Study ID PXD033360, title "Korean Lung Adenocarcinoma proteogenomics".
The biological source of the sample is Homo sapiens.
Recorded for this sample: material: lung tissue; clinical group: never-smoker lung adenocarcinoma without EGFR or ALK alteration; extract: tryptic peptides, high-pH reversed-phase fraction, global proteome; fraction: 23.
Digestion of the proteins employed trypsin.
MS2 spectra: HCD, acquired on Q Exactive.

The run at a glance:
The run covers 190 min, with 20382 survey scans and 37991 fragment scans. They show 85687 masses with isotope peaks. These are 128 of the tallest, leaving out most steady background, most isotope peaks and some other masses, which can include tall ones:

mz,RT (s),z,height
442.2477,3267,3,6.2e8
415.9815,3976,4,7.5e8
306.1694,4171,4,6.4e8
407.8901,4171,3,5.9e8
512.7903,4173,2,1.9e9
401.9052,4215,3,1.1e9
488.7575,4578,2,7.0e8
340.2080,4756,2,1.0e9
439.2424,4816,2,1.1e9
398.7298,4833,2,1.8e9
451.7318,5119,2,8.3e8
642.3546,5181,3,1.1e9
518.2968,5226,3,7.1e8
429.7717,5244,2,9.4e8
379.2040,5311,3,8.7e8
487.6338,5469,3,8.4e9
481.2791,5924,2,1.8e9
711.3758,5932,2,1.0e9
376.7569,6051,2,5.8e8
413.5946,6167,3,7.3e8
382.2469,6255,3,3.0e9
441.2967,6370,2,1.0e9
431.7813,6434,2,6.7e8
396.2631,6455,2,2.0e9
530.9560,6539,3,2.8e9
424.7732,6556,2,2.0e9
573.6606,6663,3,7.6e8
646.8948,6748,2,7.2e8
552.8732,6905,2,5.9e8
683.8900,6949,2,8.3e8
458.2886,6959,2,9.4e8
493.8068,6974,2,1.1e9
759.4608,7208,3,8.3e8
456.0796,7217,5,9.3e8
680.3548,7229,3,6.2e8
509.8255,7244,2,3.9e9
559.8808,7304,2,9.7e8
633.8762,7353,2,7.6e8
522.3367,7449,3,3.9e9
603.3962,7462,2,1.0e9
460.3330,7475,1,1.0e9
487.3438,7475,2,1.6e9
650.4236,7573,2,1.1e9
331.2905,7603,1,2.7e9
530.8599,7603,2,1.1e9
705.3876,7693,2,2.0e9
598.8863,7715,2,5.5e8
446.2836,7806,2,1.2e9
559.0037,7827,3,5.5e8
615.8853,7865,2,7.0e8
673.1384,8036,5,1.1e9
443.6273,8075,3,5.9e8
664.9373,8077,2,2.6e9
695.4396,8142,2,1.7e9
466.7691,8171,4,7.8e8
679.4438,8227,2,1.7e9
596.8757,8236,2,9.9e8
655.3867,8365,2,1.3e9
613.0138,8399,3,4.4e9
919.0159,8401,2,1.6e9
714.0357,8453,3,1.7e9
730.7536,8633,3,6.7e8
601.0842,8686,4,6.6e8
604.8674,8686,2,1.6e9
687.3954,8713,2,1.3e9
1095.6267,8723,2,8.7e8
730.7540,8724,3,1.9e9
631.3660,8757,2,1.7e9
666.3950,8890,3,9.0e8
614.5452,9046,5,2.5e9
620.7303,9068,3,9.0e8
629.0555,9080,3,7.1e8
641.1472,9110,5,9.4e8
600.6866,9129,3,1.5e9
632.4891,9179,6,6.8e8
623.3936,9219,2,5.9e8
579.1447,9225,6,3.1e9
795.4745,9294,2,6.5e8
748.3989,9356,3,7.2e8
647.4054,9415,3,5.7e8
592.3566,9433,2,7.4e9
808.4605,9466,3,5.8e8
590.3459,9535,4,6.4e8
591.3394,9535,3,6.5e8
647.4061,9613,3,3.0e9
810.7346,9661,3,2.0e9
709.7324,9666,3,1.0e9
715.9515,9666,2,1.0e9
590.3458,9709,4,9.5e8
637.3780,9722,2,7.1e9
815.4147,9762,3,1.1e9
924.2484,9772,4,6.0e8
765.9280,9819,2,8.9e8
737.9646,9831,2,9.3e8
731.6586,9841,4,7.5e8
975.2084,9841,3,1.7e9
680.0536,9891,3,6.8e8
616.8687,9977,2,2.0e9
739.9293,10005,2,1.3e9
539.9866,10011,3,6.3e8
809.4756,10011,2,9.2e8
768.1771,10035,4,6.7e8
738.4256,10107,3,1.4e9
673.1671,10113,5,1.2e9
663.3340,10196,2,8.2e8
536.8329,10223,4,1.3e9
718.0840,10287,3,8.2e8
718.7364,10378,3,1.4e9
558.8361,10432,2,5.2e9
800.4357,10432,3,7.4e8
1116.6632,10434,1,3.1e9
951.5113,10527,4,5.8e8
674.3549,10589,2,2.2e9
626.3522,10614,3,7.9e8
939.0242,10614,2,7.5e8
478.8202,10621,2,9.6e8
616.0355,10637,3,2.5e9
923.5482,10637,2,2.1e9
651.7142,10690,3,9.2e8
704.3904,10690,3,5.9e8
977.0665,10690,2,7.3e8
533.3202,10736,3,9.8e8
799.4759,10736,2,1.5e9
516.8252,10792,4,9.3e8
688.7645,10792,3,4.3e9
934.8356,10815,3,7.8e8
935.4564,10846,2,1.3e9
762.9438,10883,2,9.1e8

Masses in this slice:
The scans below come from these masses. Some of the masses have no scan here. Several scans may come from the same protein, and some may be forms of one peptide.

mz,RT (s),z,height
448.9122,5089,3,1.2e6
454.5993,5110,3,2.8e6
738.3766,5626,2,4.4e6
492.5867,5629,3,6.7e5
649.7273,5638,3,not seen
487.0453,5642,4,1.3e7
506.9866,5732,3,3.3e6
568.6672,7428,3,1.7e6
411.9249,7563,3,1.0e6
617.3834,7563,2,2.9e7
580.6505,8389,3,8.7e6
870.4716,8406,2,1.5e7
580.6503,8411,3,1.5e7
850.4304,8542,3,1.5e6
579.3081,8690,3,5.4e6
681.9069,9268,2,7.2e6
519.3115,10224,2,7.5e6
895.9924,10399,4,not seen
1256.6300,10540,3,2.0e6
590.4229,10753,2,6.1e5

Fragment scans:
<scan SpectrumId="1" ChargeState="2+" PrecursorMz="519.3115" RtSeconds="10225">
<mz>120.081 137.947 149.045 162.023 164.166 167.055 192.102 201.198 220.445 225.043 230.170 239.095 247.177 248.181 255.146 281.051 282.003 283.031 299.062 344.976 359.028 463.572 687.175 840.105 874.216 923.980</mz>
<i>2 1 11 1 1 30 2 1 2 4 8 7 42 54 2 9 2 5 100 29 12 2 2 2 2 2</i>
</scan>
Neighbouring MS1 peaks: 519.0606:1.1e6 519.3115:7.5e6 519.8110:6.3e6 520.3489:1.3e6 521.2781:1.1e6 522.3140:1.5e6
Fragment matches: no ion series assigned
Best hit: unknown

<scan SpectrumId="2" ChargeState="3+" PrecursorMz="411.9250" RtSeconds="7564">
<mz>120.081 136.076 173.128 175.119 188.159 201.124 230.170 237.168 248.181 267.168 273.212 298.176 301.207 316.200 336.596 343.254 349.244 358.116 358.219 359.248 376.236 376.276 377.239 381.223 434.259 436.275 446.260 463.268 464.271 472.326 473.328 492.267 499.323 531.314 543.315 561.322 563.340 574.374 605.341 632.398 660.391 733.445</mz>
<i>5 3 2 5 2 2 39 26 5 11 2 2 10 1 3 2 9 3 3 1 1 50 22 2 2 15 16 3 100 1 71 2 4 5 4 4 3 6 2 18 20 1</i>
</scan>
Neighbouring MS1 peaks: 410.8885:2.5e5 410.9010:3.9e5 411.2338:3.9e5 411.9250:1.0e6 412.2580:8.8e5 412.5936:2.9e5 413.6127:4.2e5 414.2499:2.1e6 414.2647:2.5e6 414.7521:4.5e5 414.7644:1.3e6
Fragment matches:
376.276	y1
473.328	y2
237.168	y2^2+
574.374	y3
377.239	b1
464.271	b2
561.322	b3
660.391	b4
359.248	y1-NH3
446.260	b2-H2O
543.315	b3-H2O
349.244	a1
436.275	a2
632.398	a4
173.128	internal VT-CO
201.124	internal VT
298.176	internal PVT
120.081	imm F
230.170	intact tag
Best hit: [+229.1629]-FSPVTPK[+229.1629] (prob. 0.99)

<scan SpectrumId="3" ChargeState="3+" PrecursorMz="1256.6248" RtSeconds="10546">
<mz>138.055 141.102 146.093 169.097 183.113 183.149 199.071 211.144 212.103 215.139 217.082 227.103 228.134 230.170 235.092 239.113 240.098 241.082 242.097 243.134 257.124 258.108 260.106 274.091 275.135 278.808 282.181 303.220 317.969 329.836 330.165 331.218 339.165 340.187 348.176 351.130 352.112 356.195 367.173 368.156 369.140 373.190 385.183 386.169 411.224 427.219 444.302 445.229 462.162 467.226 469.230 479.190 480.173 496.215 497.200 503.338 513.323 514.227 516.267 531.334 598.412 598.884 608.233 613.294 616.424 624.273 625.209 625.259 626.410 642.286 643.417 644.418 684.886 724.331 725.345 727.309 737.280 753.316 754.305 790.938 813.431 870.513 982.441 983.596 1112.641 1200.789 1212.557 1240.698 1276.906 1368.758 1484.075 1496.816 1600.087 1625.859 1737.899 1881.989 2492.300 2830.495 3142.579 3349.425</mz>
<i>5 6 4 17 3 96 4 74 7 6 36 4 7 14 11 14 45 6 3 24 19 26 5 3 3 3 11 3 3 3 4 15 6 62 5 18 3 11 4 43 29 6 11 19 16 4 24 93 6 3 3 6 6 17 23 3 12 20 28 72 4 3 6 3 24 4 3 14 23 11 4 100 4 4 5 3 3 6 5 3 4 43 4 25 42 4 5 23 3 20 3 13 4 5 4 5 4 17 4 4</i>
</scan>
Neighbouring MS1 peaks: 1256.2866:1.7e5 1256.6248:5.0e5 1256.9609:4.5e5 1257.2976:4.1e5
Fragment matches:
235.092	y2
348.176	y3
445.229	y4
516.267	y5
331.218	b1
444.302	b2
531.334	b3
644.418	b4
870.513	b6
983.596	b7
1112.641	b8
1240.698	b9
1368.758	b10
1496.816	b11
1625.859	b12
1881.989	b14
217.082	y2-H2O
330.165	y3-H2O
427.219	y4-H2O
513.323	b3-H2O
626.410	b4-H2O
303.220	a1
503.338	a3
616.424	a4
141.102	internal AP-CO
169.097	internal AP
183.149	internal LP-CO
211.144	internal LP
215.139	internal EL-CO
227.103	internal PE
228.134	internal QV
240.098	internal EQ-H2O
243.134	internal EL
257.124	internal QQ
258.108	internal EQ
260.106	internal QM
282.181	internal LAP
340.187	internal LPE
356.195	internal QVQ
368.156	internal EQQ-H2O
373.190	internal QML
385.183	internal QQQ
386.169	internal EQQ
411.224	internal APLE
469.230	internal PELE
514.227	internal EQQQ
725.345	internal PELEQQ
230.170	intact tag
Best hit: [+229.1629]-TLSLPELEQQQEQQQEQQQEQVQMLAPLES picked at isotope +1 (prob. 0.80)

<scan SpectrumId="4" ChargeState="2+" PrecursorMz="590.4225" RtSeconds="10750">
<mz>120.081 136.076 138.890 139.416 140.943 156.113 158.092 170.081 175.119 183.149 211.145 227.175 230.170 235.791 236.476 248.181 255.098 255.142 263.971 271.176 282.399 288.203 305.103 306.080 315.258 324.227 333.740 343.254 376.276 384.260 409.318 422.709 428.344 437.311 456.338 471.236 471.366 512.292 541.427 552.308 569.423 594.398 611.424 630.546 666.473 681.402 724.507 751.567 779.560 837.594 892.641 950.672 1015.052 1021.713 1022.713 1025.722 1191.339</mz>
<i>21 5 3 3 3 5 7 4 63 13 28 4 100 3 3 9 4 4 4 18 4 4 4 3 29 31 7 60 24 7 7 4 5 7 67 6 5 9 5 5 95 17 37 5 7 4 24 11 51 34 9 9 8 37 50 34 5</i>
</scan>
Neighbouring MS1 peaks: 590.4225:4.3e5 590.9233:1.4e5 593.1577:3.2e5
Fragment matches:
175.119	y1
288.203	y2
611.424	y5
724.507	y6
837.594	y7
343.254	b1
456.338	b2
569.423	b3
666.473	b4
779.560	b5
892.641	b6
158.092	y1-NH3
271.176	y2-NH3
384.260	y3-NH3
594.398	y5-NH3
315.258	a1
428.344	a2
541.427	a3
751.567	a5
183.149	internal LP-CO
211.145	internal LP
227.175	internal LL
324.227	internal LLP
437.311	internal LLPL
230.170	intact tag
Best hit: [+229.1629]-LLLPLLLR (prob. 0.80); [+229.1629]-ILLPLLLR (prob. 0.15)
Mass alone cannot separate the I and L versions.

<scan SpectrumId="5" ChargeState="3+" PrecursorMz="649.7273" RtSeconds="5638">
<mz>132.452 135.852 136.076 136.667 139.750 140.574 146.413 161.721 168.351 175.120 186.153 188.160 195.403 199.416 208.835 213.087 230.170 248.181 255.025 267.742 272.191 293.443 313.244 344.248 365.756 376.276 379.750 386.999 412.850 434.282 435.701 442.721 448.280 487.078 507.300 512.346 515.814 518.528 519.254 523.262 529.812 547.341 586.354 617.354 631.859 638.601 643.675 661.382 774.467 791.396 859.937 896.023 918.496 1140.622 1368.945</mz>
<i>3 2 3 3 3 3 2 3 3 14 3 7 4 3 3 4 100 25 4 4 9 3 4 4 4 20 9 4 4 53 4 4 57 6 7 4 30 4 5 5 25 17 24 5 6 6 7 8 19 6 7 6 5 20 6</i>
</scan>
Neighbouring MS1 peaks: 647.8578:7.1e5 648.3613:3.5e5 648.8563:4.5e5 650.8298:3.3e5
Fragment matches:
376.276	y1
547.341	y3
661.382	y4
774.467	y5
379.750	b3^2+
448.280	b4^2+
529.812	b5^2+
586.354	b6^2+
136.076	imm Y
230.170	intact tag
Best hit: [+229.1629]-K[+229.1629]GNHYILNGNK[+229.1629] picked at isotope +2 (prob. 0.99)

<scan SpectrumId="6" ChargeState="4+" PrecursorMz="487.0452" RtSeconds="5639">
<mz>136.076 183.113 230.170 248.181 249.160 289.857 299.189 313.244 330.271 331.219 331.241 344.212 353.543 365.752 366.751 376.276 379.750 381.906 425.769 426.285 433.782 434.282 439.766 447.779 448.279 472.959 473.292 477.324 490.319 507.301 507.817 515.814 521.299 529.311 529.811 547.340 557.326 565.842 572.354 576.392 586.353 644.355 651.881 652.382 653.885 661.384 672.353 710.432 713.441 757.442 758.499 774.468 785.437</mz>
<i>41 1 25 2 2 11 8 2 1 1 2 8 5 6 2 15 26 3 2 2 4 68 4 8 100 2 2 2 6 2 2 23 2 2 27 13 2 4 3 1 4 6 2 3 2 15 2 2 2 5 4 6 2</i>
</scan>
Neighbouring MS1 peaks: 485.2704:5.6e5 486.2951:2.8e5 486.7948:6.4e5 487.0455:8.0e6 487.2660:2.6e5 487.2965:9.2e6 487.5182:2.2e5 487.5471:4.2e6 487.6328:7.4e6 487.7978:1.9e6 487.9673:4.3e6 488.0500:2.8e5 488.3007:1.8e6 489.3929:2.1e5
Fragment matches:
376.276	y1
490.319	y2
547.340	y3
661.384	y4
774.468	y5
758.499	b3
379.750	b3^2+
448.279	b4^2+
299.189	b4^3+
529.811	b5^2+
353.543	b5^3+
586.353	b6^2+
473.292	y2-NH3
644.355	y4-NH3
757.442	y5-NH3
439.766	b4-NH3^2+
521.299	b5-NH3^2+
136.076	imm Y
230.170	intact tag
Best hit: [+229.1629]-K[+229.1629]GNHYILNGNK[+229.1629] (prob. 0.99)

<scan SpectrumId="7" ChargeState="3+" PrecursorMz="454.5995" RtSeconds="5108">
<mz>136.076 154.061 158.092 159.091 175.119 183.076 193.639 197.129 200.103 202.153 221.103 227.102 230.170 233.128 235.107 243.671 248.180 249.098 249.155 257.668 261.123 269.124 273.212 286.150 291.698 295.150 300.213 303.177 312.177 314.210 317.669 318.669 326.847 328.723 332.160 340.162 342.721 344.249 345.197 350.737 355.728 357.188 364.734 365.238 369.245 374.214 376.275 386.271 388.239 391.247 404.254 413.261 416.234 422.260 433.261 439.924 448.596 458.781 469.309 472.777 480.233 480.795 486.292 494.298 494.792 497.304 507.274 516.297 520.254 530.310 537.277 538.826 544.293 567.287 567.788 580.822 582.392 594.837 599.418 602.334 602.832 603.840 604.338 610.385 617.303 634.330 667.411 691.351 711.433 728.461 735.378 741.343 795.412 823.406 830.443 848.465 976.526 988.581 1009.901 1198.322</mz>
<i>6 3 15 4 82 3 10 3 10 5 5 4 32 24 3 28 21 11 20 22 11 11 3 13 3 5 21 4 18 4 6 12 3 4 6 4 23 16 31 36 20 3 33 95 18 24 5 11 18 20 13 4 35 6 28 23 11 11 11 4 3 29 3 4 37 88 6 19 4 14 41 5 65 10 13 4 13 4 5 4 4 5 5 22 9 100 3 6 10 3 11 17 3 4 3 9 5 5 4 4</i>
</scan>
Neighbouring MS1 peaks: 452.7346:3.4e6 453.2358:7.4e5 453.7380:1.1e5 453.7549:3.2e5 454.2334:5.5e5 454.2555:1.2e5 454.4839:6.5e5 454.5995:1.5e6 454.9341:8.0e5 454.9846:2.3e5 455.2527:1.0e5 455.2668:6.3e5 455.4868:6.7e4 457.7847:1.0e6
Fragment matches:
175.119	y1
303.177	y2
374.214	y3
537.277	y4
634.330	y5
317.669	y5^2+
735.378	y6
848.465	y7
976.526	y8
386.271	b1
193.639	b1^2+
257.668	b2^2+
314.210	b3^2+
728.461	b4
364.734	b4^2+
413.261	b5^2+
988.581	b6
494.792	b6^2+
530.310	b7^2+
158.092	y1-NH3
286.150	y2-NH3
357.188	y3-NH3
520.254	y4-NH3
617.303	y5-NH3
830.443	y7-H2O
497.304	b2-NH3
249.155	b2-NH3^2+
610.385	b3-NH3
711.433	b4-NH3
355.728	b4-H2O^2+
404.254	b5-H2O^2+
599.418	a3
448.596	p-H2O^3+
200.103	internal AQ
233.128	internal PY-CO
235.107	internal YA
261.123	internal PY
332.160	internal PYA
136.076	imm Y
230.170	intact tag
Best hit: [+229.1629]-RQLTPYAQR (prob. 0.99)

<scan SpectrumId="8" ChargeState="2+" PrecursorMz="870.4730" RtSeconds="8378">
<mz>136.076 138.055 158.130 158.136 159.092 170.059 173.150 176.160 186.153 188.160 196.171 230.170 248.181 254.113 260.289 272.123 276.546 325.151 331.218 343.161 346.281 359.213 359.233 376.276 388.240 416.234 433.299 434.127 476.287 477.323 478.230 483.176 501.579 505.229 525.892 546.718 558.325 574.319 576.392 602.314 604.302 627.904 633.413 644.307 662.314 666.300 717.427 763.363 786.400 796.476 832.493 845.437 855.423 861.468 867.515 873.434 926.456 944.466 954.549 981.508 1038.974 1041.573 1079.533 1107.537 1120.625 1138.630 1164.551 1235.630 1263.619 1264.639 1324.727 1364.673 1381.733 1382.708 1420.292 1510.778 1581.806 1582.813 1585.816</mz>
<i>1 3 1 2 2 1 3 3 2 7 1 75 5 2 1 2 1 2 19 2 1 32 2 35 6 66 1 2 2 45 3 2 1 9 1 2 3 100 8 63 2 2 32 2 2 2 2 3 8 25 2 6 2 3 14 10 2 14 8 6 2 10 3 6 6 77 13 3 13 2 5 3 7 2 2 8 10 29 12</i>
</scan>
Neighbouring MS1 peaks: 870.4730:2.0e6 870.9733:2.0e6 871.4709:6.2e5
Fragment matches:
376.276	y1
477.323	y2
576.392	y3
633.413	y4
796.476	y5
867.515	y6
954.549	y7
1041.573	y8
1138.630	y9
1381.733	y11
359.213	b1
416.234	b2
602.314	b3
786.400	b5
873.434	b6
944.466	b7
1107.537	b8
1164.551	b9
1263.619	b10
1364.673	b11
1120.625	y9-H2O
855.423	b6-H2O
926.456	b7-H2O
331.218	a1
388.240	a2
574.319	a3
845.437	a6
1079.533	a8
1235.630	a10
861.468	p-H2O^2+
254.113	internal PSS-H2O
272.123	internal PSS
343.161	internal PSSA
136.076	imm Y
159.092	imm W
230.170	intact tag
Best hit: [+229.1629]-EGWPSSAYGVTK[+229.1629] (prob. 0.99)

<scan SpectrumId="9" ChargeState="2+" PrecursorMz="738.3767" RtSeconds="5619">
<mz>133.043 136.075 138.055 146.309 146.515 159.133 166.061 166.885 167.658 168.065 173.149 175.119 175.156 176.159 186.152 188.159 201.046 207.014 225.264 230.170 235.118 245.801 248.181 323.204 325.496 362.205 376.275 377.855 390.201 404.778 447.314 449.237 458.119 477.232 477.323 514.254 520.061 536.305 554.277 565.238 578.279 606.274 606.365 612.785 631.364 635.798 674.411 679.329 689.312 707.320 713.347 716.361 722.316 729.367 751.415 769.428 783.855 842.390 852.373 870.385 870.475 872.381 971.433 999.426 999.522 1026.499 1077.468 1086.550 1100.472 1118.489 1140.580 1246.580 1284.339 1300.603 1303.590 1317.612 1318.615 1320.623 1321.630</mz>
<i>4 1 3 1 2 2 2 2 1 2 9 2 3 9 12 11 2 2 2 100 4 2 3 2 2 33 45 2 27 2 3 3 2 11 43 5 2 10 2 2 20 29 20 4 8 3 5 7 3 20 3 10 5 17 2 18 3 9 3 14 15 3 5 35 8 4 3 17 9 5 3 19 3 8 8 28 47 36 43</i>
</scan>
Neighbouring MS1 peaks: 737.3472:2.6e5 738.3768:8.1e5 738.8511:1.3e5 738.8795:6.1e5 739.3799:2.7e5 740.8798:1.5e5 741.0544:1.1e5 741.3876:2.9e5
Fragment matches:
376.275	y1
477.323	y2
606.365	y3
769.428	y4
870.475	y5
999.522	y6
1086.550	y7
390.201	b1
477.232	b2
606.274	b3
707.320	b4
870.385	b5
999.426	b6
1100.472	b7
751.415	y4-H2O
689.312	b4-H2O
852.373	b5-H2O
362.205	a1
449.237	a2
578.279	a3
679.329	a4
842.390	a5
971.433	a6
729.367	p-H2O^2+
133.043	imm C(cam)
136.075	imm Y
230.170	intact tag
Best hit: [+229.1629]-C[+57.0215]SETYETK[+229.1629] (prob. 0.99)

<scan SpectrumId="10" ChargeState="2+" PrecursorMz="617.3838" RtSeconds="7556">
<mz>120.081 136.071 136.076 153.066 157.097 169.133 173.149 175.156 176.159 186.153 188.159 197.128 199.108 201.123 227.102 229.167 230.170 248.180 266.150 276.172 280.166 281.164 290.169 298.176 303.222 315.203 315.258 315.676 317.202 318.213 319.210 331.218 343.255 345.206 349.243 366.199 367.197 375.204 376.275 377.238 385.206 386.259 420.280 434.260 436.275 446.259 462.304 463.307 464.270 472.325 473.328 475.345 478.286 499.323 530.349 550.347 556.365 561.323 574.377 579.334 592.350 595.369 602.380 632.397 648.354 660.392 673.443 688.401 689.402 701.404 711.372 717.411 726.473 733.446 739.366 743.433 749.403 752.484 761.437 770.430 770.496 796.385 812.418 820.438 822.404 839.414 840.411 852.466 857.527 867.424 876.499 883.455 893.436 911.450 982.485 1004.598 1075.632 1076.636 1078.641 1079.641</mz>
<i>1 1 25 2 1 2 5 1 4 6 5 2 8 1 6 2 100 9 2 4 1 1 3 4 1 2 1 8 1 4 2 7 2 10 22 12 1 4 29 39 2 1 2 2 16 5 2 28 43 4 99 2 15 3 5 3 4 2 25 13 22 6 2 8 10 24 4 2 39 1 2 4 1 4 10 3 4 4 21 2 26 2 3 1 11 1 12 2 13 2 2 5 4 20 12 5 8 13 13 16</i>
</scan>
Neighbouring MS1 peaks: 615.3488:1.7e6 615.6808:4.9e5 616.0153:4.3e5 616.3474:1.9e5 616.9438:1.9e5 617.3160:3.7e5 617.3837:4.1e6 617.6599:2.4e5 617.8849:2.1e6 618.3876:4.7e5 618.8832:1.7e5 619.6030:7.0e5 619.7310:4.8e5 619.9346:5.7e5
Same neutral mass as scan 2, in a different charge state and at about the same time. The peaks in common include scan 2's b1, b2, b3, b4, y1, y2 and y3.
Fragment matches:
376.275	y1
473.328	y2
574.377	y3
673.443	y4
770.496	y5
857.527	y6
377.238	b1
464.270	b2
561.323	b3
660.392	b4
761.437	b5
556.365	y3-H2O
752.484	y5-H2O
446.259	b2-H2O
743.433	b5-H2O
349.243	a1
436.275	a2
632.397	a4
733.446	a5
280.166	internal PVT-H2O
298.176	internal PVT
385.206	internal SPVT
120.081	imm F
230.170	intact tag
Best hit: [+229.1629]-FSPVTPK[+229.1629] (prob. 0.99)

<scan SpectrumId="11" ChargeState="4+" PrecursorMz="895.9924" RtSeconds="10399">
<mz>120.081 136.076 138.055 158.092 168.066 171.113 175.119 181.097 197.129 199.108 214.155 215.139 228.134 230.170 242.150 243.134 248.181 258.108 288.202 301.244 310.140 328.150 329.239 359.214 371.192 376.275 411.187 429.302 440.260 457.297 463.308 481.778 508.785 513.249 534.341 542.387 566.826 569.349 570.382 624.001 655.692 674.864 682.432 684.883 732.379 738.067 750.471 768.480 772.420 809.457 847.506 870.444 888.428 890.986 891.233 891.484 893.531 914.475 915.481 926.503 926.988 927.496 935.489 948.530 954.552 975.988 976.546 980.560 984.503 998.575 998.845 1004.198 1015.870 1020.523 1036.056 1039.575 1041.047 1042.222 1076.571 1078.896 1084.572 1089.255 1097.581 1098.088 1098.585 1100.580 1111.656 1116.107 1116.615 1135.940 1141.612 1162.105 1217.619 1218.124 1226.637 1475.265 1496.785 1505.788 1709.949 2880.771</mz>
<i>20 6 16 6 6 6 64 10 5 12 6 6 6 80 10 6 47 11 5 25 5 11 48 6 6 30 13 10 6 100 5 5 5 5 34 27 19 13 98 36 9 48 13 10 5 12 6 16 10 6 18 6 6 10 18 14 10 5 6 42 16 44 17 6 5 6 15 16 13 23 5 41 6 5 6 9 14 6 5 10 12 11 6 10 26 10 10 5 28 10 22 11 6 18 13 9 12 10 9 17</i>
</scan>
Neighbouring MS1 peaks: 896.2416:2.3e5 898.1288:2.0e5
Fragment matches:
175.119	y1
288.202	y2
534.341	y4
847.506	y7
976.546	y8
566.826	y9^2+
674.864	y11^2+
732.379	y12^2+
935.489	y15^2+
624.001	y15^3+
329.239	b1
457.297	b2
570.382	b3
768.480	b5
998.575	b7
1111.656	b8
1709.949	b13
980.560	b15^2+
1116.107	b17^2+
1015.870	b24^3+
158.092	y1-NH3
870.444	y14-NH3^2+
926.503	y15-H2O^2+
926.988	y15-NH3^2+
984.503	y16-NH3^2+
1041.047	y17-NH3^2+
1097.581	y18-NH3^2+
1162.105	y19-NH3^2+
1496.785	y25-NH3^2+
750.471	b5-H2O
301.244	a1
429.302	a2
542.387	a3
890.986	p-H2O^4+
891.233	p-NH3^4+
171.113	internal PT-CO
181.097	internal PT-H2O
197.129	internal TL-H2O
199.108	internal PT
214.155	internal QL-CO
215.139	internal TL
242.150	internal QL
243.134	internal EL
258.108	internal QE
310.140	internal PTE-H2O
328.150	internal PTE
371.192	internal LQE
120.081	imm F
230.170	intact tag
891.484	p-NH3^4+ M+1
927.496	y15-NH3^2+ M+1
1098.088	y18-NH3^2+ M+1
1098.585	y18-NH3^2+ M+2
1116.615	b17^2+ M+1
Best hit: [+229.1629]-VQLPTETLQELLDLHRDSEREAIEVFIR picked at isotope +2 (prob. 0.98)

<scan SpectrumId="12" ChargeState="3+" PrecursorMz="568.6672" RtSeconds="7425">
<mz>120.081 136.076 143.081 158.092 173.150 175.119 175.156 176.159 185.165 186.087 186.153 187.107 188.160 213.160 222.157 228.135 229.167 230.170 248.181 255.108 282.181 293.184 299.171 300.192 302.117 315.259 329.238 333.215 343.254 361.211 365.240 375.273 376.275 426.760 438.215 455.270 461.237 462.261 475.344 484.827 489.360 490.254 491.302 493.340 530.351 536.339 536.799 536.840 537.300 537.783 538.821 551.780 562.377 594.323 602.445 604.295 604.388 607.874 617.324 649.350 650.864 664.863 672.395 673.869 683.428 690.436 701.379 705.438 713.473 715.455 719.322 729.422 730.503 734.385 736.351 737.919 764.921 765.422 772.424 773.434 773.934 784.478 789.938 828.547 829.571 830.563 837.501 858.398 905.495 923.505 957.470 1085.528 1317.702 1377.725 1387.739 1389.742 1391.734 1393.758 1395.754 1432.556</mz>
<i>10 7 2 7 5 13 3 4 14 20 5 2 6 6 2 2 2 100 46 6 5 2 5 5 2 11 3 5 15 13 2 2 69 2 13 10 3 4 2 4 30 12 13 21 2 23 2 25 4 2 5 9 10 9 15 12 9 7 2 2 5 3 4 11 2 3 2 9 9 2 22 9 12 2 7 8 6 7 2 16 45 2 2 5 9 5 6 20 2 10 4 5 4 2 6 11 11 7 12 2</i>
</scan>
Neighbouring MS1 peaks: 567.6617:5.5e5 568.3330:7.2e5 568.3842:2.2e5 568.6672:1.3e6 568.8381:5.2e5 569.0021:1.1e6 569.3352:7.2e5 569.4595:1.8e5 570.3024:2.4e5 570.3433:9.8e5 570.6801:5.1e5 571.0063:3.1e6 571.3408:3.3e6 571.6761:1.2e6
Fragment matches:
376.275	y1
489.360	y2
602.445	y3
730.503	y4
829.571	y5
493.340	y6^2+
607.874	y8^2+
672.395	y9^2+
361.211	b1
490.254	b2
604.295	b3
719.322	b4
438.215	b5^2+
551.780	b7^2+
664.863	b9^2+
713.473	y4-NH3
484.827	y6-NH3^2+
858.398	b5-NH3
957.470	b6-NH3
1085.528	b7-NH3
333.215	a1
462.261	a2
230.170	intact tag
Best hit: [+229.1629]-MENDRVQLLK[+229.1629] (prob. 0.99)

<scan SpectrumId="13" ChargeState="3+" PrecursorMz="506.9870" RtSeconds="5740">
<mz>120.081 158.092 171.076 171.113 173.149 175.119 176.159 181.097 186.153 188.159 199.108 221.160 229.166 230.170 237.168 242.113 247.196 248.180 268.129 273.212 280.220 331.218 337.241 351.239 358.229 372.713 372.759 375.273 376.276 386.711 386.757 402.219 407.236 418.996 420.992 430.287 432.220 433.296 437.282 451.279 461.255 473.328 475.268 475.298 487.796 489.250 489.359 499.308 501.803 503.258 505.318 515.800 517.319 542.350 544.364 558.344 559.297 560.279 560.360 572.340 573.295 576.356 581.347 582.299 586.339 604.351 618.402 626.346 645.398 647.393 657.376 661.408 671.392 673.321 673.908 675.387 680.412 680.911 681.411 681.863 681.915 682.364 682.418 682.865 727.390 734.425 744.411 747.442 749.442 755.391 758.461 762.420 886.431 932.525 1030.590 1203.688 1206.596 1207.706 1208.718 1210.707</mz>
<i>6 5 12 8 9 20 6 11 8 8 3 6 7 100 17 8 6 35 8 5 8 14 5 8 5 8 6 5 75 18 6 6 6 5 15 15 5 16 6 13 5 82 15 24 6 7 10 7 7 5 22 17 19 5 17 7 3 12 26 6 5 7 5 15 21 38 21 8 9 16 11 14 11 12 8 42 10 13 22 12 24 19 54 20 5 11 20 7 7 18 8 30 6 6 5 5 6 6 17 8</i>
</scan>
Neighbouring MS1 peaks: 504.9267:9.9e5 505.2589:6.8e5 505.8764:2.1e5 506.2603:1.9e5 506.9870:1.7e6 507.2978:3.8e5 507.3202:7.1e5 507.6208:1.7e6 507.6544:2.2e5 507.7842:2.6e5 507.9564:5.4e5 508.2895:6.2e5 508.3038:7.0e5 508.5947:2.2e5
Fragment matches:
376.276	y1
489.359	y2
618.402	y3
747.442	y4
932.525	y6
351.239	b2^2+
386.757	b3^2+
451.279	b4^2+
1030.590	b5
515.800	b5^2+
572.340	b6^2+
230.170	intact tag
Best hit: [+229.1629]-K[+229.1629]NAEELK[+229.1629] (prob. 0.85)

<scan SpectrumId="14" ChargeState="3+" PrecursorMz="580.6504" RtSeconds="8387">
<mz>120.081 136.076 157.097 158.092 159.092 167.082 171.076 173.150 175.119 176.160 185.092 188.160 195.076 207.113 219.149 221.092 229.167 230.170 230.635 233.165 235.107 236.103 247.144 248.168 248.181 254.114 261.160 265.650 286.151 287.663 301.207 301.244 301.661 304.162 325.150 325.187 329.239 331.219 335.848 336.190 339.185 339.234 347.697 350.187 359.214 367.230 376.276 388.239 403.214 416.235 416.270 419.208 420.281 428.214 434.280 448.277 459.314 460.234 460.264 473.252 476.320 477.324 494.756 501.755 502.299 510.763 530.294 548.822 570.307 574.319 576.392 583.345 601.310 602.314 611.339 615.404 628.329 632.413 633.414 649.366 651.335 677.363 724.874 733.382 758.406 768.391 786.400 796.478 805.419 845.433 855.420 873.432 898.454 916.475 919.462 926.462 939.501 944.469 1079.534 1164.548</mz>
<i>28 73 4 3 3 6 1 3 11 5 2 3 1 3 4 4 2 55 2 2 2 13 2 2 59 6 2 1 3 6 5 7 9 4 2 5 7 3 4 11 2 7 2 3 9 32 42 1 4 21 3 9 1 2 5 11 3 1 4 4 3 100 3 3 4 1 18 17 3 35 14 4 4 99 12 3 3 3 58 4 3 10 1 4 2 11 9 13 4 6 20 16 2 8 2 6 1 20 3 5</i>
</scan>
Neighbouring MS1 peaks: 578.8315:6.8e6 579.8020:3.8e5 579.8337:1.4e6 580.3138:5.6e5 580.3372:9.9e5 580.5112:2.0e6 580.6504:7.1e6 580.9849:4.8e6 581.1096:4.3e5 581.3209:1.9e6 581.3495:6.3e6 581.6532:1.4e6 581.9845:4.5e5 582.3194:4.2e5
Same neutral mass as scan 8, in a different charge state and at about the same time. Shared peaks include that scan's b6, b7, b9, y1, y2, y3, y4 and y5.
Fragment matches:
376.276	y1
477.324	y2
576.392	y3
633.414	y4
796.478	y5
359.214	b1
416.235	b2
602.314	b3
786.400	b5
873.432	b6
944.469	b7
1164.548	b9
459.314	y2-H2O
615.404	y4-H2O
768.391	b5-H2O
855.420	b6-H2O
926.462	b7-H2O
331.219	a1
388.239	a2
574.319	a3
758.406	a5
845.433	a6
916.475	a7
157.097	internal GV
167.082	internal PS-H2O
185.092	internal PS
207.113	internal AY-CO
221.092	internal YG
235.107	internal AY
136.076	imm Y
159.092	imm W
230.170	intact tag
Best hit: [+229.1629]-EGWPSSAYGVTK[+229.1629] (prob. 0.99)

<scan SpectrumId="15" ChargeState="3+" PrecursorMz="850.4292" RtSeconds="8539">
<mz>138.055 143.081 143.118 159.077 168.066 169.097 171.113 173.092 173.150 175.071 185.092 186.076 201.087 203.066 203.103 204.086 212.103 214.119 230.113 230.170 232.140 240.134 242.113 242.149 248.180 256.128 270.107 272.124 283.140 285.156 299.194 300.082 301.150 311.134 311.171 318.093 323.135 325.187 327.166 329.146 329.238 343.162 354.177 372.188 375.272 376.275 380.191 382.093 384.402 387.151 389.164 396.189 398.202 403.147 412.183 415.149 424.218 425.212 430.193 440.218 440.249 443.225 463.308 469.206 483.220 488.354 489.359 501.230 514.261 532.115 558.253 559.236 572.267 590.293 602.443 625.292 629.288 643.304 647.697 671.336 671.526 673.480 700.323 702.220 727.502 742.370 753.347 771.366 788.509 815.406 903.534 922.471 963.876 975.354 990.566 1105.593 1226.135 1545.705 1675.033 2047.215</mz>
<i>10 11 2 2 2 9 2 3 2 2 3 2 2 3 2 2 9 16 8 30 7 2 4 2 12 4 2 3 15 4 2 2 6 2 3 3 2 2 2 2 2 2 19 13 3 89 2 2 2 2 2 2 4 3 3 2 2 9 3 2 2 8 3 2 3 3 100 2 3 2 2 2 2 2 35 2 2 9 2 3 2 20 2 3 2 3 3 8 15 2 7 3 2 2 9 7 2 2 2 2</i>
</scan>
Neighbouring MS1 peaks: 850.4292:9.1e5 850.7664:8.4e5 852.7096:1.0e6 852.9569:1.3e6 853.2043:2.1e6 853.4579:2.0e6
Fragment matches:
376.275	y1
489.359	y2
602.443	y3
673.480	y4
788.509	y5
903.534	y6
990.566	y7
1105.593	y8
143.081	b2
214.119	b3
285.156	b4
372.188	b5
443.225	b6
514.261	b7
643.304	b8
771.366	b10
354.177	b5-H2O
425.212	b6-H2O
625.292	b8-H2O
753.347	b10-H2O
143.118	internal GI-CO
159.077	internal AS
171.113	internal GI
173.092	internal AT
175.071	internal DS-CO
185.092	internal TT-H2O
201.087	internal AE
203.066	internal DS
203.103	internal TT
212.103	internal AAS-H2O
230.113	internal AAS
242.149	internal AGI
272.124	internal AAE
300.082	internal DSD-H2O
301.150	internal AAAS
318.093	internal DSD
329.146	internal AEAG
343.162	internal AAEA
389.164	internal TGTE
403.147	internal GTED
230.170	intact tag
Best hit: AAAASAAEAGIATTGTEDSDDALLK[+229.1629] (prob. 0.99)

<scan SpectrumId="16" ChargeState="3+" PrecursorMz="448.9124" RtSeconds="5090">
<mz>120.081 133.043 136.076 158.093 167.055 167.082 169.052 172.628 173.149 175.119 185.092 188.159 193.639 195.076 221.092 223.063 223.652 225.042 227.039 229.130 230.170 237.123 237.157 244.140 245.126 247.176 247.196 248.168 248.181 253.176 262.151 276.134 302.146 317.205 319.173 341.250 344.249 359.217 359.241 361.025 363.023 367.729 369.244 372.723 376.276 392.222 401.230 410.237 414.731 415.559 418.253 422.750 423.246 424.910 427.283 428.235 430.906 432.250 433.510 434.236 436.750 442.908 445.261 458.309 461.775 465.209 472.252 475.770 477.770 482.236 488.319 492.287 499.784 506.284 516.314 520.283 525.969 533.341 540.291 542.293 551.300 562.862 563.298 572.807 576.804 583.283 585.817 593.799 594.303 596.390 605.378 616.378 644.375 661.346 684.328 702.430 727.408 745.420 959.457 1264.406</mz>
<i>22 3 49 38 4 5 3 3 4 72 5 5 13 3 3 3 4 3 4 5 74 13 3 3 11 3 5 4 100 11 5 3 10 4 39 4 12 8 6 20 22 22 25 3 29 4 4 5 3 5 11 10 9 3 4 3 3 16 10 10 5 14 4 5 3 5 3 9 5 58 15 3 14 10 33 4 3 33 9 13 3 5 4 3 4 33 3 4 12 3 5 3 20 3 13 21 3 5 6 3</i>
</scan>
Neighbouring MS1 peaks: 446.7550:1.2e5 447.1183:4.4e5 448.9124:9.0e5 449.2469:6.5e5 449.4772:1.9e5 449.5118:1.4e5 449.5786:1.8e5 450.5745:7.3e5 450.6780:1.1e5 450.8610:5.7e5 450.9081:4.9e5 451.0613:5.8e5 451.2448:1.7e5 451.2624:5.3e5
Fragment matches:
175.119	y1
262.151	y2
319.173	y3
482.236	y4
583.283	y5
684.328	y6
959.457	y8
193.639	b1^2+
533.341	b2
432.250	b5^2+
542.293	b7^2+
158.093	y1-NH3
244.140	y2-H2O
245.126	y2-NH3
302.146	y3-NH3
465.209	y4-NH3
516.314	b2-NH3
644.375	b3-NH3
745.420	b4-NH3
372.723	b4-H2O^2+
423.246	b5-H2O^2+
576.804	b8-H2O^2+
442.908	p-H2O^3+
221.092	internal YG
276.134	internal FQ
120.081	imm F
136.076	imm Y
230.170	intact tag
Best hit: [+229.1629]-RFQTTYGSR (prob. 0.99)

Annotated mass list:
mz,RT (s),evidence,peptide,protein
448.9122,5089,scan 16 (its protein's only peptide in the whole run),[+229.1629]-RFQTTYGSR,VAMP7 (rests on one peptide)
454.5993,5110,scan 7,[+229.1629]-RQLTPYAQR,APOA4
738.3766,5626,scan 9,[+229.1629]-C[+57.0215]SETYETK[+229.1629],SUN1 (or a close relative)
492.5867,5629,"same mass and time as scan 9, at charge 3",[+229.1629]-C[+57.0215]SETYETK[+229.1629],SUN1 (or a close relative)
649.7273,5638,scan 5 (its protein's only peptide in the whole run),[+229.1629]-K[+229.1629]GNHYILNGNK[+229.1629] picked at isotope +2,IVD (rests on one peptide)
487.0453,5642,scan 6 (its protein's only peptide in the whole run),[+229.1629]-K[+229.1629]GNHYILNGNK[+229.1629],IVD (rests on one peptide)
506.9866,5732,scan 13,[+229.1629]-K[+229.1629]NAEELK[+229.1629],APOA4
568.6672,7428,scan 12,[+229.1629]-MENDRVQLLK[+229.1629],GBP1
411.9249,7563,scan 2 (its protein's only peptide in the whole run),[+229.1629]-FSPVTPK[+229.1629],ZYX (rests on one peptide)
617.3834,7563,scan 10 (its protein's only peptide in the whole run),[+229.1629]-FSPVTPK[+229.1629],ZYX (rests on one peptide)
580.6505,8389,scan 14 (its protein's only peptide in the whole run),[+229.1629]-EGWPSSAYGVTK[+229.1629],CBR1 (rests on one peptide)
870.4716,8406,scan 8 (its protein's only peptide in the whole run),[+229.1629]-EGWPSSAYGVTK[+229.1629],CBR1 (rests on one peptide)
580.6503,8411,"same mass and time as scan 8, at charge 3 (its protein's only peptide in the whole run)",[+229.1629]-EGWPSSAYGVTK[+229.1629],CBR1 (rests on one peptide)
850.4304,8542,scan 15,AAAASAAEAGIATTGTEDSDDALLK[+229.1629],PSMD4 (or a close relative)
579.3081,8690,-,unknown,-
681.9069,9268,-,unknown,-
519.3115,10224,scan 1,unknown,-
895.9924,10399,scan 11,[+229.1629]-VQLPTETLQELLDLHRDSEREAIEVFIR picked at isotope +2,GBP1
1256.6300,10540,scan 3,[+229.1629]-TLSLPELEQQQEQQQEQQQEQVQMLAPLES picked at isotope +1 (uncertain),"APOA4, if the peptide is right"
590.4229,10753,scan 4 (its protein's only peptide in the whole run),[+229.1629]-LLLPLLLR (I or L uncertain),LRRC25 (or a close relative) (rests on one peptide)

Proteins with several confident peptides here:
- Scans 7 and 13: 2 peptides of Apolipoprotein A-IV (APOA4, P06727). These scans cover residues 155-163 and 247-253 of its 396 residues. Scan 3 may belong here too.
- Scans 11 and 12: 2 peptides of Guanylate-binding protein 1 (GBP1, P32455). These scans cover residues 343-370 and 535-544 of its 592 residues.